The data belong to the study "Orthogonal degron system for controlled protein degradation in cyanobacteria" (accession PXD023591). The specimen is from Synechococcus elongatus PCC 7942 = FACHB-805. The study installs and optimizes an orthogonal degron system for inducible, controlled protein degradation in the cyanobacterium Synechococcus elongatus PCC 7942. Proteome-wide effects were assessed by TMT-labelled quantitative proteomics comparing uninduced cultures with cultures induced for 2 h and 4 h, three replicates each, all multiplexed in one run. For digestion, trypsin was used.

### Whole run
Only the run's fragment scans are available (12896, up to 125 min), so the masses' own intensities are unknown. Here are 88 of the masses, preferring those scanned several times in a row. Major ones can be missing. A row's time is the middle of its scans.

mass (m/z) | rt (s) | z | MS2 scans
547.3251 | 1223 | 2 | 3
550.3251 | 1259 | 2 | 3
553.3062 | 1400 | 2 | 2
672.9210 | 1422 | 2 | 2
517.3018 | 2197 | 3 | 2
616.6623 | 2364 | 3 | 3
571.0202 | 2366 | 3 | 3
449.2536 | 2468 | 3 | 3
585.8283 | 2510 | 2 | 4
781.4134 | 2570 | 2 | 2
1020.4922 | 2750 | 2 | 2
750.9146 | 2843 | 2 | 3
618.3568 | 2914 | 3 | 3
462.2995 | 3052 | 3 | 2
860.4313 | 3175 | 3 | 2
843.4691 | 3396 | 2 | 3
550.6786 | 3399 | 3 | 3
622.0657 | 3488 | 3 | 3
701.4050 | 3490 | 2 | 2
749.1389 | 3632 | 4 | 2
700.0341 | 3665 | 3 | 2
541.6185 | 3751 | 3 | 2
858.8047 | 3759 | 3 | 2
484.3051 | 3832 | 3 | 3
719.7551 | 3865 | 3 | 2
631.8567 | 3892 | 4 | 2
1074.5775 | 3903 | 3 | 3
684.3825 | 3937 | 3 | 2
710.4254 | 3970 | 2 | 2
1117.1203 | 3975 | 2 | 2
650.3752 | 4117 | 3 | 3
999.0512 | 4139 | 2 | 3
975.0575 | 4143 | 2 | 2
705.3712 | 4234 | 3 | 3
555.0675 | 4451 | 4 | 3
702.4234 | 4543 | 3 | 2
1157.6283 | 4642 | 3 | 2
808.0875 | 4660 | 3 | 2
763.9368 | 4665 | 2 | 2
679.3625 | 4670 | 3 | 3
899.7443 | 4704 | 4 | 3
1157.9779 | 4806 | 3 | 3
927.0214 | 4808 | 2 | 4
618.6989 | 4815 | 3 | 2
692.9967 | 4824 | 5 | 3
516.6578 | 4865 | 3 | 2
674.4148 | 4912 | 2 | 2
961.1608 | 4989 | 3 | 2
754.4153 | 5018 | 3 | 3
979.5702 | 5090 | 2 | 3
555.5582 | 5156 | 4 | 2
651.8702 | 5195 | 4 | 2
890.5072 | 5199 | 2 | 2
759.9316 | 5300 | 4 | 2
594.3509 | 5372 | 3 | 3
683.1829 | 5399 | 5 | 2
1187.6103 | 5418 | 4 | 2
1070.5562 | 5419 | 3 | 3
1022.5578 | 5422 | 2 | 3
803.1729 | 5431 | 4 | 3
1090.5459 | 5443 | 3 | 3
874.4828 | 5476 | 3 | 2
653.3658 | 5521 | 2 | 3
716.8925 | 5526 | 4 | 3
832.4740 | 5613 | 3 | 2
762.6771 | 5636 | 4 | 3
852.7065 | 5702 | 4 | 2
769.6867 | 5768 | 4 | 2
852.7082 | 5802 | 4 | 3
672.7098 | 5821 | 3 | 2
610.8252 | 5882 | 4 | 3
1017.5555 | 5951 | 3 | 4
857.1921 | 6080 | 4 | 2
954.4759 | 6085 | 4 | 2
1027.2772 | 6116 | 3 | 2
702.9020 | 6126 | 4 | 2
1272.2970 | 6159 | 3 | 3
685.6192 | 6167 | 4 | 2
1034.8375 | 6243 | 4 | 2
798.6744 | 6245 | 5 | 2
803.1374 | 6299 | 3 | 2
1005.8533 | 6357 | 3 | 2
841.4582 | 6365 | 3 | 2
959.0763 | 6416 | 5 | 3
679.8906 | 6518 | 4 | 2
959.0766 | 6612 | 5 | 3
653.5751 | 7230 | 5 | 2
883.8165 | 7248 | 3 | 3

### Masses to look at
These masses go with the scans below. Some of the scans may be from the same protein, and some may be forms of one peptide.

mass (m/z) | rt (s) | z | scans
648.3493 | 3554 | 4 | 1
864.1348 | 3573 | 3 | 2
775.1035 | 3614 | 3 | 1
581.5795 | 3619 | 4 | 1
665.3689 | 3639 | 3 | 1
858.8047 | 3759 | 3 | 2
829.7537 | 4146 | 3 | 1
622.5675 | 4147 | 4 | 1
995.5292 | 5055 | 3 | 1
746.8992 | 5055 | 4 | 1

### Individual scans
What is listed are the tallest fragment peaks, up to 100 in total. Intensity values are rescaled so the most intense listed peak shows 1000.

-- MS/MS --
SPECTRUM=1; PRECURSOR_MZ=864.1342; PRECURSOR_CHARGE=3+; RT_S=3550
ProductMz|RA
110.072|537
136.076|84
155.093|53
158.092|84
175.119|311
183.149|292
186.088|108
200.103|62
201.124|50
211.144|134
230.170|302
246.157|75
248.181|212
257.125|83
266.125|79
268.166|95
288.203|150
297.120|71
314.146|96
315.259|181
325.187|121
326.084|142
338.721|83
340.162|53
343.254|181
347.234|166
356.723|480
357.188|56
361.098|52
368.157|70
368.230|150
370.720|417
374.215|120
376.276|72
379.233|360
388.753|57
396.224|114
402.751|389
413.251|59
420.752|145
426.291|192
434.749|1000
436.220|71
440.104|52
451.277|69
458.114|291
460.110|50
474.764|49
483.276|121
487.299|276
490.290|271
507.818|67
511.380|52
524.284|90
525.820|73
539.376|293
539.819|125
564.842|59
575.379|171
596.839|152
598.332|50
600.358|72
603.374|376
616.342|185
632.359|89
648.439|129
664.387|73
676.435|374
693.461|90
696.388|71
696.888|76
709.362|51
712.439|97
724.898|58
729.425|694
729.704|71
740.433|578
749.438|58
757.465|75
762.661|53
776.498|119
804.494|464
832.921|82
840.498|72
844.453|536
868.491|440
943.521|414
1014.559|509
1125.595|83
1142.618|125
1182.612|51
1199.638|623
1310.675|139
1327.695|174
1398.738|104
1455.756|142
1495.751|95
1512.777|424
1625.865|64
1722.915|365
Top hit: [+229.1629]-IM[+15.9949]IHQPLGGAQGQAVDIEIQAR
Reliability: 0.99
Protein: ATP-dependent Clp protease proteolytic subunit 2 (clpP2, O34125)
Matched peaks:
  110.072 imm(H)
  158.092 y1-NH3+
  175.119 y1+
  183.149 internal PL-CO
  186.088 internal QG
  200.103 internal AQ
  211.144 internal PL
  230.170 cleaved tag
  246.157 y2+
  257.125 internal GAQ
  266.125 internal HQ
  268.166 internal PLG
  314.146 internal QGQ
  315.259 a1+
  325.187 internal PLGG
  343.254 b1+
  357.188 y3-NH3+
  370.720 b4++
  374.215 y3+
  396.224 internal QPLG
  426.291 b2-CH4SO+
  434.749 b5++
  474.764 b6-NH3++
  483.276 b6++
  487.299 y4+
  490.290 b2+
  524.284 internal PLGGAQ
  539.376 b3-CH4SO+
  539.819 b7++
  575.379 a3+
  596.839 b9++
  598.332 y5-H2O+
  603.374 b3+
  616.342 y5+
  632.359 b10++
  676.435 b4-CH4SO+
  696.388 b11++
  696.888 b11++ 13C
  712.439 a4+
  724.898 b12++
  729.425 y6+
  740.433 b4+
  804.494 b5-CH4SO+
  840.498 a5+
  844.453 y7+
  868.491 b5+
  943.521 y8+
  1014.559 y9+
  1125.595 y10-NH3+
  1142.618 y10+
  1182.612 y11-NH3+
  1199.638 y11+
  1310.675 y12-NH3+
  1327.695 y12+
  1398.738 y13+
  1455.756 y14+
  1495.751 y15-NH3+
  1512.777 y15+
  1625.865 y16+
  1722.915 y17+

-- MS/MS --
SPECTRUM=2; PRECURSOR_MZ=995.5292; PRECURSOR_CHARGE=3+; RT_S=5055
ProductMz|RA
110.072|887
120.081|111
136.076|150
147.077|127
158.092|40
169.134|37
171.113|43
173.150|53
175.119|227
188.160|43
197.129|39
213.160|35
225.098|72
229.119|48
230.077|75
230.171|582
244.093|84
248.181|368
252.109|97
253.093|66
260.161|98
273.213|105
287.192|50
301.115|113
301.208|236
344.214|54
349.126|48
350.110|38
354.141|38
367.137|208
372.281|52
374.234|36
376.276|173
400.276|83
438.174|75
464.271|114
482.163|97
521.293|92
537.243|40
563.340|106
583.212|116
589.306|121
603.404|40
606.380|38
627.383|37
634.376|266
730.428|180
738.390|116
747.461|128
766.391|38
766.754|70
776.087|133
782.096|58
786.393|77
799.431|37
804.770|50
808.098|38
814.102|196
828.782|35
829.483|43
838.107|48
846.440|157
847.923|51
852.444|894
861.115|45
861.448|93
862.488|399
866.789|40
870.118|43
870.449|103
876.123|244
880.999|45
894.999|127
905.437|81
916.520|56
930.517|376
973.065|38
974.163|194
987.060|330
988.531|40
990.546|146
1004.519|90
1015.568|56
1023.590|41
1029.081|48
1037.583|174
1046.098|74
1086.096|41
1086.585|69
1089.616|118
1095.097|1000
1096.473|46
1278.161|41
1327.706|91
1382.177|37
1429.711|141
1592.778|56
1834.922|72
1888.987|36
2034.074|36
Top hit: [+229.1629]-AYGLIDQVLTRPTMAITDHNDAVLQ
Reliability: 0.99
Protein: ATP-dependent Clp protease proteolytic subunit 2 (clpP2, O34125)
Matched peaks:
  110.072 imm(H)
  136.076 imm(Y)
  147.077 y1+
  171.113 internal GL
  213.160 internal VL
  225.098 internal DH-CO
  229.119 internal ID
  230.077 internal ND
  230.171 cleaved tag
  244.093 internal DQ
  252.109 internal HN
  253.093 internal DH
  260.161 y2+
  273.213 a1+
  301.115 internal NDA
  301.208 b1+
  354.141 internal TDH
  367.137 internal DHN
  438.174 internal HNDA
  464.271 b2+
  482.163 internal DHND
  521.293 b3+
  606.380 a4+
  634.376 b4+
  730.428 b11++
  747.461 b5+
  829.483 b13++
  862.488 b6+
  894.999 b14++
  930.517 b15++
  987.060 b16++
  990.546 b7+
  1037.583 b17++
  1086.096 b18-H2O++
  1086.585 b18-NH3++
  1089.616 b8+
  1095.097 b18++
  1278.161 b21++
Likely also present: [+229.1629]-GIYPNVDFYSGLVYR (2+), giving y1+ 175.119, b2+ 400.276, b3+ 563.340, b7+ 988.531, y8+ 1004.519, y12+ 1429.711, y13+ 1592.778

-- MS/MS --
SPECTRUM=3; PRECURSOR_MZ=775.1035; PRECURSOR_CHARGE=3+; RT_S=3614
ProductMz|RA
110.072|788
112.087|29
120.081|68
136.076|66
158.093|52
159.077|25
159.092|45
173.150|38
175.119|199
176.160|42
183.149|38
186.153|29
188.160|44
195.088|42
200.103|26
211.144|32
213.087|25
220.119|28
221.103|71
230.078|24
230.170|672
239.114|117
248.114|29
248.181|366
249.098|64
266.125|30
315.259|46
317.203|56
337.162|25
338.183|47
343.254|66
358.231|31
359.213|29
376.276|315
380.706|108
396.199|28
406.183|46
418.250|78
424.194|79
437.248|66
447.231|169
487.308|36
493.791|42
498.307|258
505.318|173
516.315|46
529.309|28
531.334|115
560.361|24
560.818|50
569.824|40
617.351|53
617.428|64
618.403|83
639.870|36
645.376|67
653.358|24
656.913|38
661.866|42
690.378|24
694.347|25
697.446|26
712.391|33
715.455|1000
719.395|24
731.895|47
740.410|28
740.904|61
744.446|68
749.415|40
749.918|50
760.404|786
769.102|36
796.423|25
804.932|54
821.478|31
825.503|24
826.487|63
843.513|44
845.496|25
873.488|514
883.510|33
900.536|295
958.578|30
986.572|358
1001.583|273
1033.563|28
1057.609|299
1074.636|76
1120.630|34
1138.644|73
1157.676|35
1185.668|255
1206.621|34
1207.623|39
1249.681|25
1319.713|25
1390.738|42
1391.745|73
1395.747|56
Top hit: [+229.1629]-STLNDLLAQHTGQPLEK[+229.1629]
Reliability: 0.99
Protein: ATP-dependent Clp protease proteolytic subunit 2 (clpP2, O34125)
Matched peaks:
  110.072 imm(H)
  159.077 internal TG
  183.149 internal PL-CO
  200.103 internal AQ
  211.144 internal PL
  221.103 internal HT-H2O
  230.078 internal ND
  230.170 cleaved tag
  239.114 internal HT
  266.125 internal QH
  317.203 b1+
  337.162 internal AQH
  358.231 y4++
  376.276 y1+
  418.250 b2+
  424.194 internal QHTG
  487.308 y2-H2O+
  505.318 y2+
  531.334 b3+
  560.818 y8-H2O++
  569.824 y8++
  618.403 y3+
  645.376 b4+
  653.358 b10-NH3++
  661.866 b10++
  697.446 y4-H2O+
  712.391 b11++
  715.455 y4+
  731.895 b12-H2O++
  740.904 b12++
  760.404 b5+
  769.102 parent-H2O+++
  796.423 b13-NH3++
  804.932 b13++
  825.503 y5-H2O+
  826.487 y5-NH3+
  843.513 y5+
  845.496 a6+
  873.488 b6+
  883.510 y6-NH3+
  900.536 y6+
  958.578 a7+
  986.572 b7+
  1001.583 y7+
  1057.609 b8+
  1120.630 y8-H2O+
  1138.644 y8+
  1157.676 a9+
  1185.668 b9+
  1249.681 y9-NH3+

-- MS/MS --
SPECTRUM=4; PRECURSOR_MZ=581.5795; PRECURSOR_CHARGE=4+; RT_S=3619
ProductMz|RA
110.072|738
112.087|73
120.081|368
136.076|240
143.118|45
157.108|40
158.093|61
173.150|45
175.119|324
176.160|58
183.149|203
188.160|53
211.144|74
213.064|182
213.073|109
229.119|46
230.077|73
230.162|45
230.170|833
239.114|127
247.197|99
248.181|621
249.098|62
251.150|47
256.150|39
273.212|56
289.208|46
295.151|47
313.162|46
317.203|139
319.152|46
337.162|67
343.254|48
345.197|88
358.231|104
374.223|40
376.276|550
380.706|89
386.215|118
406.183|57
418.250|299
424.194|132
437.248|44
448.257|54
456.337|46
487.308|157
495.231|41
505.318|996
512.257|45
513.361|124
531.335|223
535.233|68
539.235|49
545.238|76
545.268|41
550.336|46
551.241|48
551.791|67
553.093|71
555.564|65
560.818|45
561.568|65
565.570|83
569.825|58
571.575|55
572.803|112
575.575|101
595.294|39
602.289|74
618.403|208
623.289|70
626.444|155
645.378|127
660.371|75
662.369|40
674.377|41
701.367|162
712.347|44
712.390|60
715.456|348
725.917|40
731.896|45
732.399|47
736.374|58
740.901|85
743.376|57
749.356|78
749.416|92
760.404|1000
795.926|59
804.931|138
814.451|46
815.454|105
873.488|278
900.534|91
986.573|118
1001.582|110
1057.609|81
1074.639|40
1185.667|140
The same neutral mass as scan 3, at another charge and at about the same time. Shared peaks include scan 3's y1+, y2+, y3+, y4+, y4++, y6+, y7+ and y8++.
Top hit: [+229.1629]-STLNDLLAQHTGQPLEK[+229.1629]
Reliability: 0.99
Protein: ATP-dependent Clp protease proteolytic subunit 2 (clpP2, O34125)
Matched peaks:
  110.072 imm(H)
  183.149 internal PL-CO
  211.144 internal PL
  229.119 internal DL
  230.077 internal ND
  230.170 cleaved tag
  239.114 internal HT
  289.208 a1+
  317.203 b1+
  337.162 internal AQH
  358.231 y4++
  376.276 y1+
  418.250 b2+
  424.194 internal QHTG
  487.308 y2-H2O+
  505.318 y2+
  531.335 b3+
  560.818 y8-H2O++
  569.825 y8++
  618.403 y3+
  645.378 b4+
  660.371 y10-H2O++
  712.390 b11++
  715.456 y4+
  725.917 y11++
  731.896 b12-H2O++
  732.399 b12-H2O++ 13C
  740.901 b12++
  743.376 b5-NH3+
  760.404 b5+
  795.926 b13-H2O++
  804.931 b13++
  873.488 b6+
  900.534 y6+
  986.573 b7+
  1001.582 y7+
  1057.609 b8+
  1185.667 b9+

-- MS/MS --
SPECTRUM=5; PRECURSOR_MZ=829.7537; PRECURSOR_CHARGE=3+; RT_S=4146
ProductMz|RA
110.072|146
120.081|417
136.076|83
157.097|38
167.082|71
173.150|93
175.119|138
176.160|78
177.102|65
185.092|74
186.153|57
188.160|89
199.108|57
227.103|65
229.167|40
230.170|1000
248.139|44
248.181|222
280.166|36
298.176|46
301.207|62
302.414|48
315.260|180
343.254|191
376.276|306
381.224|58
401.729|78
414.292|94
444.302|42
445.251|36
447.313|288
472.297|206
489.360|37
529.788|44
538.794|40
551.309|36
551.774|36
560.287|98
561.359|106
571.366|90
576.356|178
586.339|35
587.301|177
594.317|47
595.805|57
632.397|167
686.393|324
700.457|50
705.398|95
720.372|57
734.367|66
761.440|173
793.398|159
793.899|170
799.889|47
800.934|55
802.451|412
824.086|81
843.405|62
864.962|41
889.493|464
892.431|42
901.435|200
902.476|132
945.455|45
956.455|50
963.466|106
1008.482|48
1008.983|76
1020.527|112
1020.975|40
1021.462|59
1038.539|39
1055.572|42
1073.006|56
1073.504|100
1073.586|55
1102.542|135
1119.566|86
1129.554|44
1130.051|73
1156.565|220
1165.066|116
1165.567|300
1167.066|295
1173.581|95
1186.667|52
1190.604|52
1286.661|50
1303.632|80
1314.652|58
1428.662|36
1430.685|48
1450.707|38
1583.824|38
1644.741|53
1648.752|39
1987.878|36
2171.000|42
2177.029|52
Top hit: [+229.1629]-IEVDTDRDFFMSPEEAK[+229.1629]
Reliability: 0.99
Protein: ATP-dependent Clp protease proteolytic subunit 2 (clpP2, O34125)
Matched peaks:
  120.081 imm(F)
  157.097 internal SP-CO
  167.082 internal SP-H2O
  185.092 internal SP
  199.108 internal PE-CO
  227.103 internal PE
  230.170 cleaved tag
  280.166 y3-NH3++
  315.260 a1+
  343.254 b1+
  376.276 y1+
  401.729 y5++
  444.302 a2+
  447.313 y2+
  472.297 b2+
  529.788 b7++
  571.366 b3+
  576.356 y3+
  587.301 b8++
  686.393 b4+
  705.398 y4+
  734.367 b10++
  793.398 y11++
  793.899 y11++ 13C
  799.889 b11++
  802.451 y5+
  824.086 parent-NH3+++
  843.405 b12++
  892.431 y13-H2O++
  901.435 y13++
  902.476 b6+
  956.455 b14++
  1008.482 y15++
  1008.983 y15++ 13C
  1020.527 y7+
  1020.975 b15++
  1073.006 y16++
  1073.504 y16++ 13C
  1156.565 b8-NH3+
  1303.632 b9-NH3+
  1314.652 y9+
  1450.707 b10-NH3+

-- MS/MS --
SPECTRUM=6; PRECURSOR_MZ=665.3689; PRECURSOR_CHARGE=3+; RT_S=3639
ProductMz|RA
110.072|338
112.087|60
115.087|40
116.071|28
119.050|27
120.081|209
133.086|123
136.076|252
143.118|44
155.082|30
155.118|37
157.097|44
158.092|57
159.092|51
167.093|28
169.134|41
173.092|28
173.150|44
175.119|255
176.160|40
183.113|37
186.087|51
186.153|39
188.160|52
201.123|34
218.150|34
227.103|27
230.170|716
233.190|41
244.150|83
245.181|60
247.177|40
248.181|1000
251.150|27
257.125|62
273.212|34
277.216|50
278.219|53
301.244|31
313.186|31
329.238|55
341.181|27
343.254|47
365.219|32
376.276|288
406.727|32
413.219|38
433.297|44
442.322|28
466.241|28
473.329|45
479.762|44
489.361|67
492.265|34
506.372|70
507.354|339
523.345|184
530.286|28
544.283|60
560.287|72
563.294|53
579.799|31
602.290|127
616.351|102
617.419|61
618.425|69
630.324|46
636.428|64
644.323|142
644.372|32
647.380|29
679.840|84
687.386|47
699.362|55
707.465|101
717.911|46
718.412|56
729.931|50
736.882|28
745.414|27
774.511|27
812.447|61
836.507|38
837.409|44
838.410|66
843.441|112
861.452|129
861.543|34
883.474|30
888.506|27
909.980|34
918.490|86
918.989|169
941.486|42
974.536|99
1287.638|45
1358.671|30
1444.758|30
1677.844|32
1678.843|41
Top hit: [+229.1629]-NTDRLEEAEALFK[+229.1629]
Reliability: 0.99
Protein: MEKHLA domain-containing protein (Synpcc7942_0268, Q31RL9)
Matched peaks:
  112.087 imm(R-NH3)
  120.081 imm(F)
  230.170 cleaved tag
  376.276 y1+
  406.727 b5-NH3++
  479.762 b6++
  523.345 y2+
  544.283 b7++
  560.287 b3+
  579.799 b8++
  636.428 y3+
  644.323 b9++
  679.840 b10++
  699.362 b4-NH3+
  707.465 y4+
  717.911 y10++
  718.412 y10++ 13C
  812.447 b5-NH3+
  836.507 y5+
  941.486 b6-NH3+
  1287.638 b9+
  1358.671 b10+

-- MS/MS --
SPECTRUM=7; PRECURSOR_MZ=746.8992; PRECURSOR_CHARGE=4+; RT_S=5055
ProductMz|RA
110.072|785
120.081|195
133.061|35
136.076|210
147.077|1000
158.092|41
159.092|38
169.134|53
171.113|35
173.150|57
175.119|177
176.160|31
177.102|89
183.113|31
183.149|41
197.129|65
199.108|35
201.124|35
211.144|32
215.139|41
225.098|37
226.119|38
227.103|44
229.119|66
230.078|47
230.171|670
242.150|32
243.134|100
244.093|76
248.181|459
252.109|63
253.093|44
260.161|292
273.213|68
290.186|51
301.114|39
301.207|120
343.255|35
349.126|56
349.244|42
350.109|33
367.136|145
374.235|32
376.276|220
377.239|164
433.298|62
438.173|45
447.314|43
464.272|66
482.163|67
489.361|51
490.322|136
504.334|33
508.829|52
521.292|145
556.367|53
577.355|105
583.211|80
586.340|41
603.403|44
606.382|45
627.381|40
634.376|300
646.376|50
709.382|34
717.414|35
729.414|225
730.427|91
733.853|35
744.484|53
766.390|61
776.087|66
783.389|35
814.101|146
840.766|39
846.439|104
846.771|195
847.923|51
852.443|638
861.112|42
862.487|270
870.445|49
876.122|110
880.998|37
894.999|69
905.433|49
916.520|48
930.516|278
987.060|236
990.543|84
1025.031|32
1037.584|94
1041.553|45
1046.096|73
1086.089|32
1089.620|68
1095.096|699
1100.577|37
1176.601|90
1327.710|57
The same neutral mass as scan 2, in a different charge state and at about the same time. Recurring here: that scan's b11++, b14++, b15++, b16++, b17++, b18++, y1+ and y2+.
Top hit: [+229.1629]-AYGLIDQVLTRPTMAITDHNDAVLQ
Reliability: 0.99
Protein: ATP-dependent Clp protease proteolytic subunit 2 (clpP2, O34125)
Matched peaks:
  110.072 imm(H)
  136.076 imm(Y)
  147.077 y1+
  171.113 internal GL
  197.129 internal LT-H2O
  199.108 internal PT
  201.124 internal ID-CO
  215.139 internal LT
  225.098 internal DH-CO
  229.119 internal ID
  230.078 internal ND
  230.171 cleaved tag
  242.150 y2-H2O+
  243.134 y2-NH3+
  244.093 internal DQ
  252.109 internal HN
  253.093 internal DH
  260.161 y2+
  273.213 a1+
  301.114 internal NDA
  301.207 b1+
  367.136 internal DHN
  438.173 internal HNDA
  464.272 b2+
  482.163 internal DHND
  521.292 b3+
  606.382 a4+
  634.376 b4+
  730.427 b11++
  776.087 b19+++
  814.101 b20+++
  852.443 b21+++
  862.487 b6+
  876.122 b22+++
  894.999 b14++
  930.516 b15++
  987.060 b16++
  990.543 b7+
  1037.584 b17++
  1086.089 b18-H2O++
  1089.620 b8+
  1095.096 b18++

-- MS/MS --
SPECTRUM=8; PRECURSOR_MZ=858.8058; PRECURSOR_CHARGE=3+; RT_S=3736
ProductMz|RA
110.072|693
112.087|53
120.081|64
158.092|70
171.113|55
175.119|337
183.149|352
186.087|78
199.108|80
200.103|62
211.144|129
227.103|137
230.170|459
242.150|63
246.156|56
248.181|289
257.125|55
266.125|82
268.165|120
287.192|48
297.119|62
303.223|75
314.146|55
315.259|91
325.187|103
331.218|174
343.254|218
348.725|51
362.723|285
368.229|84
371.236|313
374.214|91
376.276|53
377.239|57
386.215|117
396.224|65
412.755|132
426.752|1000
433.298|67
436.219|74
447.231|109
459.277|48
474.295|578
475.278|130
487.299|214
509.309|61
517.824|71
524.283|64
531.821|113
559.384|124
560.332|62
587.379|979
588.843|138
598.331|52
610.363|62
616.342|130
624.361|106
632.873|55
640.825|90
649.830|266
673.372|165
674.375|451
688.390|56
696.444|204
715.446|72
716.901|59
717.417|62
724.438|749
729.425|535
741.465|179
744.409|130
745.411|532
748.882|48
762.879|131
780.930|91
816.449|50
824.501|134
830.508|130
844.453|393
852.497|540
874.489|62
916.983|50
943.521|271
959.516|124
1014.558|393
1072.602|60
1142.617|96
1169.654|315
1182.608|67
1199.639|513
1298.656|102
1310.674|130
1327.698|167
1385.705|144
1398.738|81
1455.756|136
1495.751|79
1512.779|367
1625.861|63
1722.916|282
Against scan 1, the neutral mass is about 15.99 Da lighter. Shared peaks include that scan's y10+, y11+, y12+, y13+, y14+, y15+, y16+ and y17+. Shifted by that mass, divided by the ion's charge: scan 1's b2+ to 474.295, b3+ to 587.379, b4+ to 724.438, b4++ to 362.723, b5+ to 852.497.
Top hit: [+229.1629]-IMIHQPLGGAQGQAVDIEIQAR
Reliability: 0.99
Protein: ATP-dependent Clp protease proteolytic subunit 2 (clpP2, O34125)
Matched peaks:
  110.072 imm(H)
  112.087 imm(R-NH3)
  158.092 y1-NH3+
  171.113 internal LG
  175.119 y1+
  183.149 internal PL-CO
  186.087 internal QG
  200.103 internal AQ
  211.144 internal PL
  230.170 cleaved tag
  242.150 internal IQ
  246.156 y2+
  257.125 internal GAQ
  266.125 internal HQ
  268.165 internal PLG
  314.146 internal QGQ
  315.259 a1+
  325.187 internal PLGG
  343.254 b1+
  362.723 b4++
  374.214 y3+
  396.224 internal QPLG
  426.752 b5++
  474.295 b2+
  475.278 b6++
  487.299 y4+
  524.283 internal PLGGAQ
  531.821 b7++
  559.384 a3+
  560.332 b8++
  587.379 b3+
  588.843 b9++
  598.331 y5-H2O+
  616.342 y5+
  624.361 b10++
  688.390 b11++
  696.444 a4+
  716.901 b12++
  724.438 b4+
  729.425 y6+
  780.930 b13++
  816.449 b14++
  824.501 a5+
  844.453 y7+
  852.497 b5+
  916.983 y18-H2O++
  943.521 y8+
  1014.558 y9+
  1142.617 y10+
  1182.608 y11-NH3+
  1199.639 y11+
  1310.674 y12-NH3+
  1327.698 y12+
  1398.738 y13+
  1455.756 y14+
  1495.751 y15-NH3+
  1512.779 y15+
  1625.861 y16+
  1722.916 y17+
Likely also present: [+229.1629]-NVSVGSTHTADPEPTPESQTPIEDLQLSVR (4+), giving y6+ 715.446, b7+ 874.489, y8+ 959.516, y9+ 1072.602, y10+ 1169.654, b11+ 1298.656

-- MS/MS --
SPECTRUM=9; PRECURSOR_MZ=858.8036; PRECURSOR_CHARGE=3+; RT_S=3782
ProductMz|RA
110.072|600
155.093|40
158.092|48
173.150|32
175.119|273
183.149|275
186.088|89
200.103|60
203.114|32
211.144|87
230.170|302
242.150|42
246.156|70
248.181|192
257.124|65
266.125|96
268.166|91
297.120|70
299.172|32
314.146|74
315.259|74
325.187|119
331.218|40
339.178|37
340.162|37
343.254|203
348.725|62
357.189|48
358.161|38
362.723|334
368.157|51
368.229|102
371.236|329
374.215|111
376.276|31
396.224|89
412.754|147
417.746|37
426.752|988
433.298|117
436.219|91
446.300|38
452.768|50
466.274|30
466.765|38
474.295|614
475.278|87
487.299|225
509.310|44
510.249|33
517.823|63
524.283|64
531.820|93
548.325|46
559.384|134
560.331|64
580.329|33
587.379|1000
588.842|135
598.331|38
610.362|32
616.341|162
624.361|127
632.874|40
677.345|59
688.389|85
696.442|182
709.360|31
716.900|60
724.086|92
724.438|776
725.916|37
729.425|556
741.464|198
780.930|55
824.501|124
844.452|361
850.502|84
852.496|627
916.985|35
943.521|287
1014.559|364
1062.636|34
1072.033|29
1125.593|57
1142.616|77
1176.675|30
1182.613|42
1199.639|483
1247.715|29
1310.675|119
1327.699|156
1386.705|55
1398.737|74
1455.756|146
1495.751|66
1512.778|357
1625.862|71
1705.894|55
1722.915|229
Same precursor as scan 8. Shared peaks include scan 8's y10+, y11+, y12+, y13+, y14+, y15+, y16+ and y17+.
Top hit: [+229.1629]-IMIHQPLGGAQGQAVDIEIQAR
Reliability: 0.99
Protein: ATP-dependent Clp protease proteolytic subunit 2 (clpP2, O34125)
Matched peaks:
  110.072 imm(H)
  158.092 y1-NH3+
  175.119 y1+
  183.149 internal PL-CO
  186.088 internal QG
  200.103 internal AQ
  211.144 internal PL
  230.170 cleaved tag
  242.150 internal IQ
  246.156 y2+
  257.124 internal GAQ
  266.125 internal HQ
  268.166 internal PLG
  299.172 internal QAV
  314.146 internal QGQ
  315.259 a1+
  325.187 internal PLGG
  343.254 b1+
  357.189 y3-NH3+
  358.161 internal DIE
  362.723 b4++
  374.215 y3+
  396.224 internal QPLG
  417.746 b5-H2O++
  426.752 b5++
  446.300 a2+
  466.274 b6-H2O++
  466.765 b6-NH3++
  474.295 b2+
  475.278 b6++
  487.299 y4+
  510.249 internal MIHQ
  524.283 internal PLGGAQ
  531.820 b7++
  559.384 a3+
  560.331 b8++
  580.329 b9-NH3++
  587.379 b3+
  588.842 b9++
  598.331 y5-H2O+
  616.341 y5+
  624.361 b10++
  688.389 b11++
  696.442 a4+
  716.900 b12++
  724.438 b4+
  729.425 y6+
  780.930 b13++
  824.501 a5+
  844.452 y7+
  852.496 b5+
  916.985 y18-H2O++
  943.521 y8+
  1014.559 y9+
  1062.636 b7+
  1125.593 y10-NH3+
  1142.616 y10+
  1176.675 b9+
  1182.613 y11-NH3+
  1199.639 y11+
  1247.715 b10+
  1310.675 y12-NH3+
  1327.699 y12+
  1398.737 y13+
  1455.756 y14+
  1495.751 y15-NH3+
  1512.778 y15+
  1625.862 y16+
  1705.894 y17-NH3+
  1722.915 y17+

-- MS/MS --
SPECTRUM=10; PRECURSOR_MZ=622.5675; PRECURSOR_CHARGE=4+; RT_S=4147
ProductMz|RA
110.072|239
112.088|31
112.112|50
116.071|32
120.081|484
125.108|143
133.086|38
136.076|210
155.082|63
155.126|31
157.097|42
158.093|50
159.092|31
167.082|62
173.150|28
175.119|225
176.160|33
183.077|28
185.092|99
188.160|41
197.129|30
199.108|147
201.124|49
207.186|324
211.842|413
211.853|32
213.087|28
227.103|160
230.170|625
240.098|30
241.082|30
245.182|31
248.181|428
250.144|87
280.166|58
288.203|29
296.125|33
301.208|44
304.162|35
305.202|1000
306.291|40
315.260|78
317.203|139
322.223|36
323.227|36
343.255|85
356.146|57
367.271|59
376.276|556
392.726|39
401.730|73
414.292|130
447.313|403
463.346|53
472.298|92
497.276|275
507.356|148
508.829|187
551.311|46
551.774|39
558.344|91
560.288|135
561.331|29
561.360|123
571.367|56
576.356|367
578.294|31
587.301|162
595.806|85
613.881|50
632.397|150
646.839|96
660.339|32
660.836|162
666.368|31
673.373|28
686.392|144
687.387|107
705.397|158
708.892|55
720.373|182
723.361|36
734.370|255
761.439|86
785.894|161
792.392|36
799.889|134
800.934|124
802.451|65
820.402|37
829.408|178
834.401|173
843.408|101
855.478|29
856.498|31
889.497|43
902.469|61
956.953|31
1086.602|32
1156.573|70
The same neutral mass as scan 5, in a different charge state and at about the same time. The peaks in common include that scan's b11++, b12++, y1+, y2+, y3+, y4+, y5+ and y5++.
Top hit: [+229.1629]-IEVDTDRDFFMSPEEAK[+229.1629]
Reliability: 0.99
Protein: ATP-dependent Clp protease proteolytic subunit 2 (clpP2, O34125)
Matched peaks:
  112.088 imm(R-NH3)
  120.081 imm(F)
  230.170 cleaved tag
  280.166 y3-NH3++
  315.260 a1+
  343.255 b1+
  356.146 internal PEE
  376.276 y1+
  392.726 y5-H2O++
  401.730 y5++
  447.313 y2+
  472.298 b2+
  558.344 y3-H2O+
  571.367 b3+
  576.356 y3+
  578.294 b8-H2O++
  587.301 b8++
  660.836 b9++
  686.392 b4+
  687.387 y4-H2O+
  705.397 y4+
  734.370 b10++
  799.889 b11++
  802.451 y5+
  834.401 b12-H2O++
  843.408 b12++
  902.469 b6+
  1156.573 b8-NH3+

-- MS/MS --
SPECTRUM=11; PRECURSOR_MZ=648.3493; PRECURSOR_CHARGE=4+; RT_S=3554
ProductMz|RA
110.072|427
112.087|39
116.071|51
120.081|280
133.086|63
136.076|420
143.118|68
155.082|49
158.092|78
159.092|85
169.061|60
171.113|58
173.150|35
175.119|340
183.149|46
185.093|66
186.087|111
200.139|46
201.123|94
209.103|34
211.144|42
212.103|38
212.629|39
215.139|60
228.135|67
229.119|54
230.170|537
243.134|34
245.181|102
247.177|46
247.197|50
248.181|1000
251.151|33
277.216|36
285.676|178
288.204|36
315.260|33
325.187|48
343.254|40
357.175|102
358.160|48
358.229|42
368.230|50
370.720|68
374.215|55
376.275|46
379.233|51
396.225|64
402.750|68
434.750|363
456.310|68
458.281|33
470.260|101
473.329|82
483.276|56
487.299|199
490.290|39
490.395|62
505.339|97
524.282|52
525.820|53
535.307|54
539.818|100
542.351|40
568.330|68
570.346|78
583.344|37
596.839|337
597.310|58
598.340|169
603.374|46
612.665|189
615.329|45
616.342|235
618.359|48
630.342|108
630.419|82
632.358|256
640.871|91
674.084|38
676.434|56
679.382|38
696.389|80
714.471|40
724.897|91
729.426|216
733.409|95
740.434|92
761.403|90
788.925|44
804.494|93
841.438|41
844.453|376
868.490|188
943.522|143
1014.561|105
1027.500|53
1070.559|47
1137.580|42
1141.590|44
Same neutral mass as scan 1, in a different charge state and at about the same time. Recurring here: scan 1's y1+, y3+, y4+, y5+, y6+, y7+, y8+ and y9+.
Top hit: [+229.1629]-IM[+15.9949]IHQPLGGAQGQAVDIEIQAR
Reliability: 0.90
Protein: ATP-dependent Clp protease proteolytic subunit 2 (clpP2, O34125)
Matched peaks:
  110.072 imm(H)
  112.087 imm(R-NH3)
  158.092 y1-NH3+
  175.119 y1+
  186.087 internal GGA
  228.135 internal LGG
  230.170 cleaved tag
  315.260 a1+
  325.187 internal PLGG
  343.254 b1+
  358.160 internal DIE
  370.720 b4++
  374.215 y3+
  396.225 internal QPLG
  434.750 b5++
  483.276 b6++
  487.299 y4+
  490.290 b2+
  524.282 internal PLGGAQ
  539.818 b7++
  568.330 b8++
  596.839 b9++
  603.374 b3+
  616.342 y5+
  632.358 b10++
  676.434 b4-CH4SO+
  696.389 b11++
  724.897 b12++
  729.426 y6+
  740.434 b4+
  788.925 b13++
  804.494 b5-CH4SO+
  844.453 y7+
  868.490 b5+
  943.522 y8+
  1014.561 y9+

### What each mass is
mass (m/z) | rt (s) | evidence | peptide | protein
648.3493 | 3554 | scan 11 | [+229.1629]-IM[+15.9949]IHQPLGGAQGQAVDIEIQAR | clpP2
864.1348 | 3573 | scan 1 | [+229.1629]-IM[+15.9949]IHQPLGGAQGQAVDIEIQAR | clpP2
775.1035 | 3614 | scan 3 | [+229.1629]-STLNDLLAQHTGQPLEK[+229.1629] | clpP2
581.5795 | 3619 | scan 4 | [+229.1629]-STLNDLLAQHTGQPLEK[+229.1629] | clpP2
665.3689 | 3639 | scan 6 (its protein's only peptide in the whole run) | [+229.1629]-NTDRLEEAEALFK[+229.1629] | MEKHLA domain-containing protein (Q31RL9) (rests on one peptide)
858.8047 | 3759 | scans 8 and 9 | [+229.1629]-IMIHQPLGGAQGQAVDIEIQAR | clpP2
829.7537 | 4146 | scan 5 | [+229.1629]-IEVDTDRDFFMSPEEAK[+229.1629] | clpP2
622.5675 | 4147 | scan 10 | [+229.1629]-IEVDTDRDFFMSPEEAK[+229.1629] | clpP2
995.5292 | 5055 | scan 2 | [+229.1629]-AYGLIDQVLTRPTMAITDHNDAVLQ | clpP2
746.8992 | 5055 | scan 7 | [+229.1629]-AYGLIDQVLTRPTMAITDHNDAVLQ | clpP2

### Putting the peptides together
- Scans 1, 2, 3, 4, 5, 7, 8, 9, 10 and 11: 4 peptides of ATP-dependent Clp protease proteolytic subunit 2 (clpP2, O34125). These scans cover residues 154-175 and 182-240 of its 240 residues.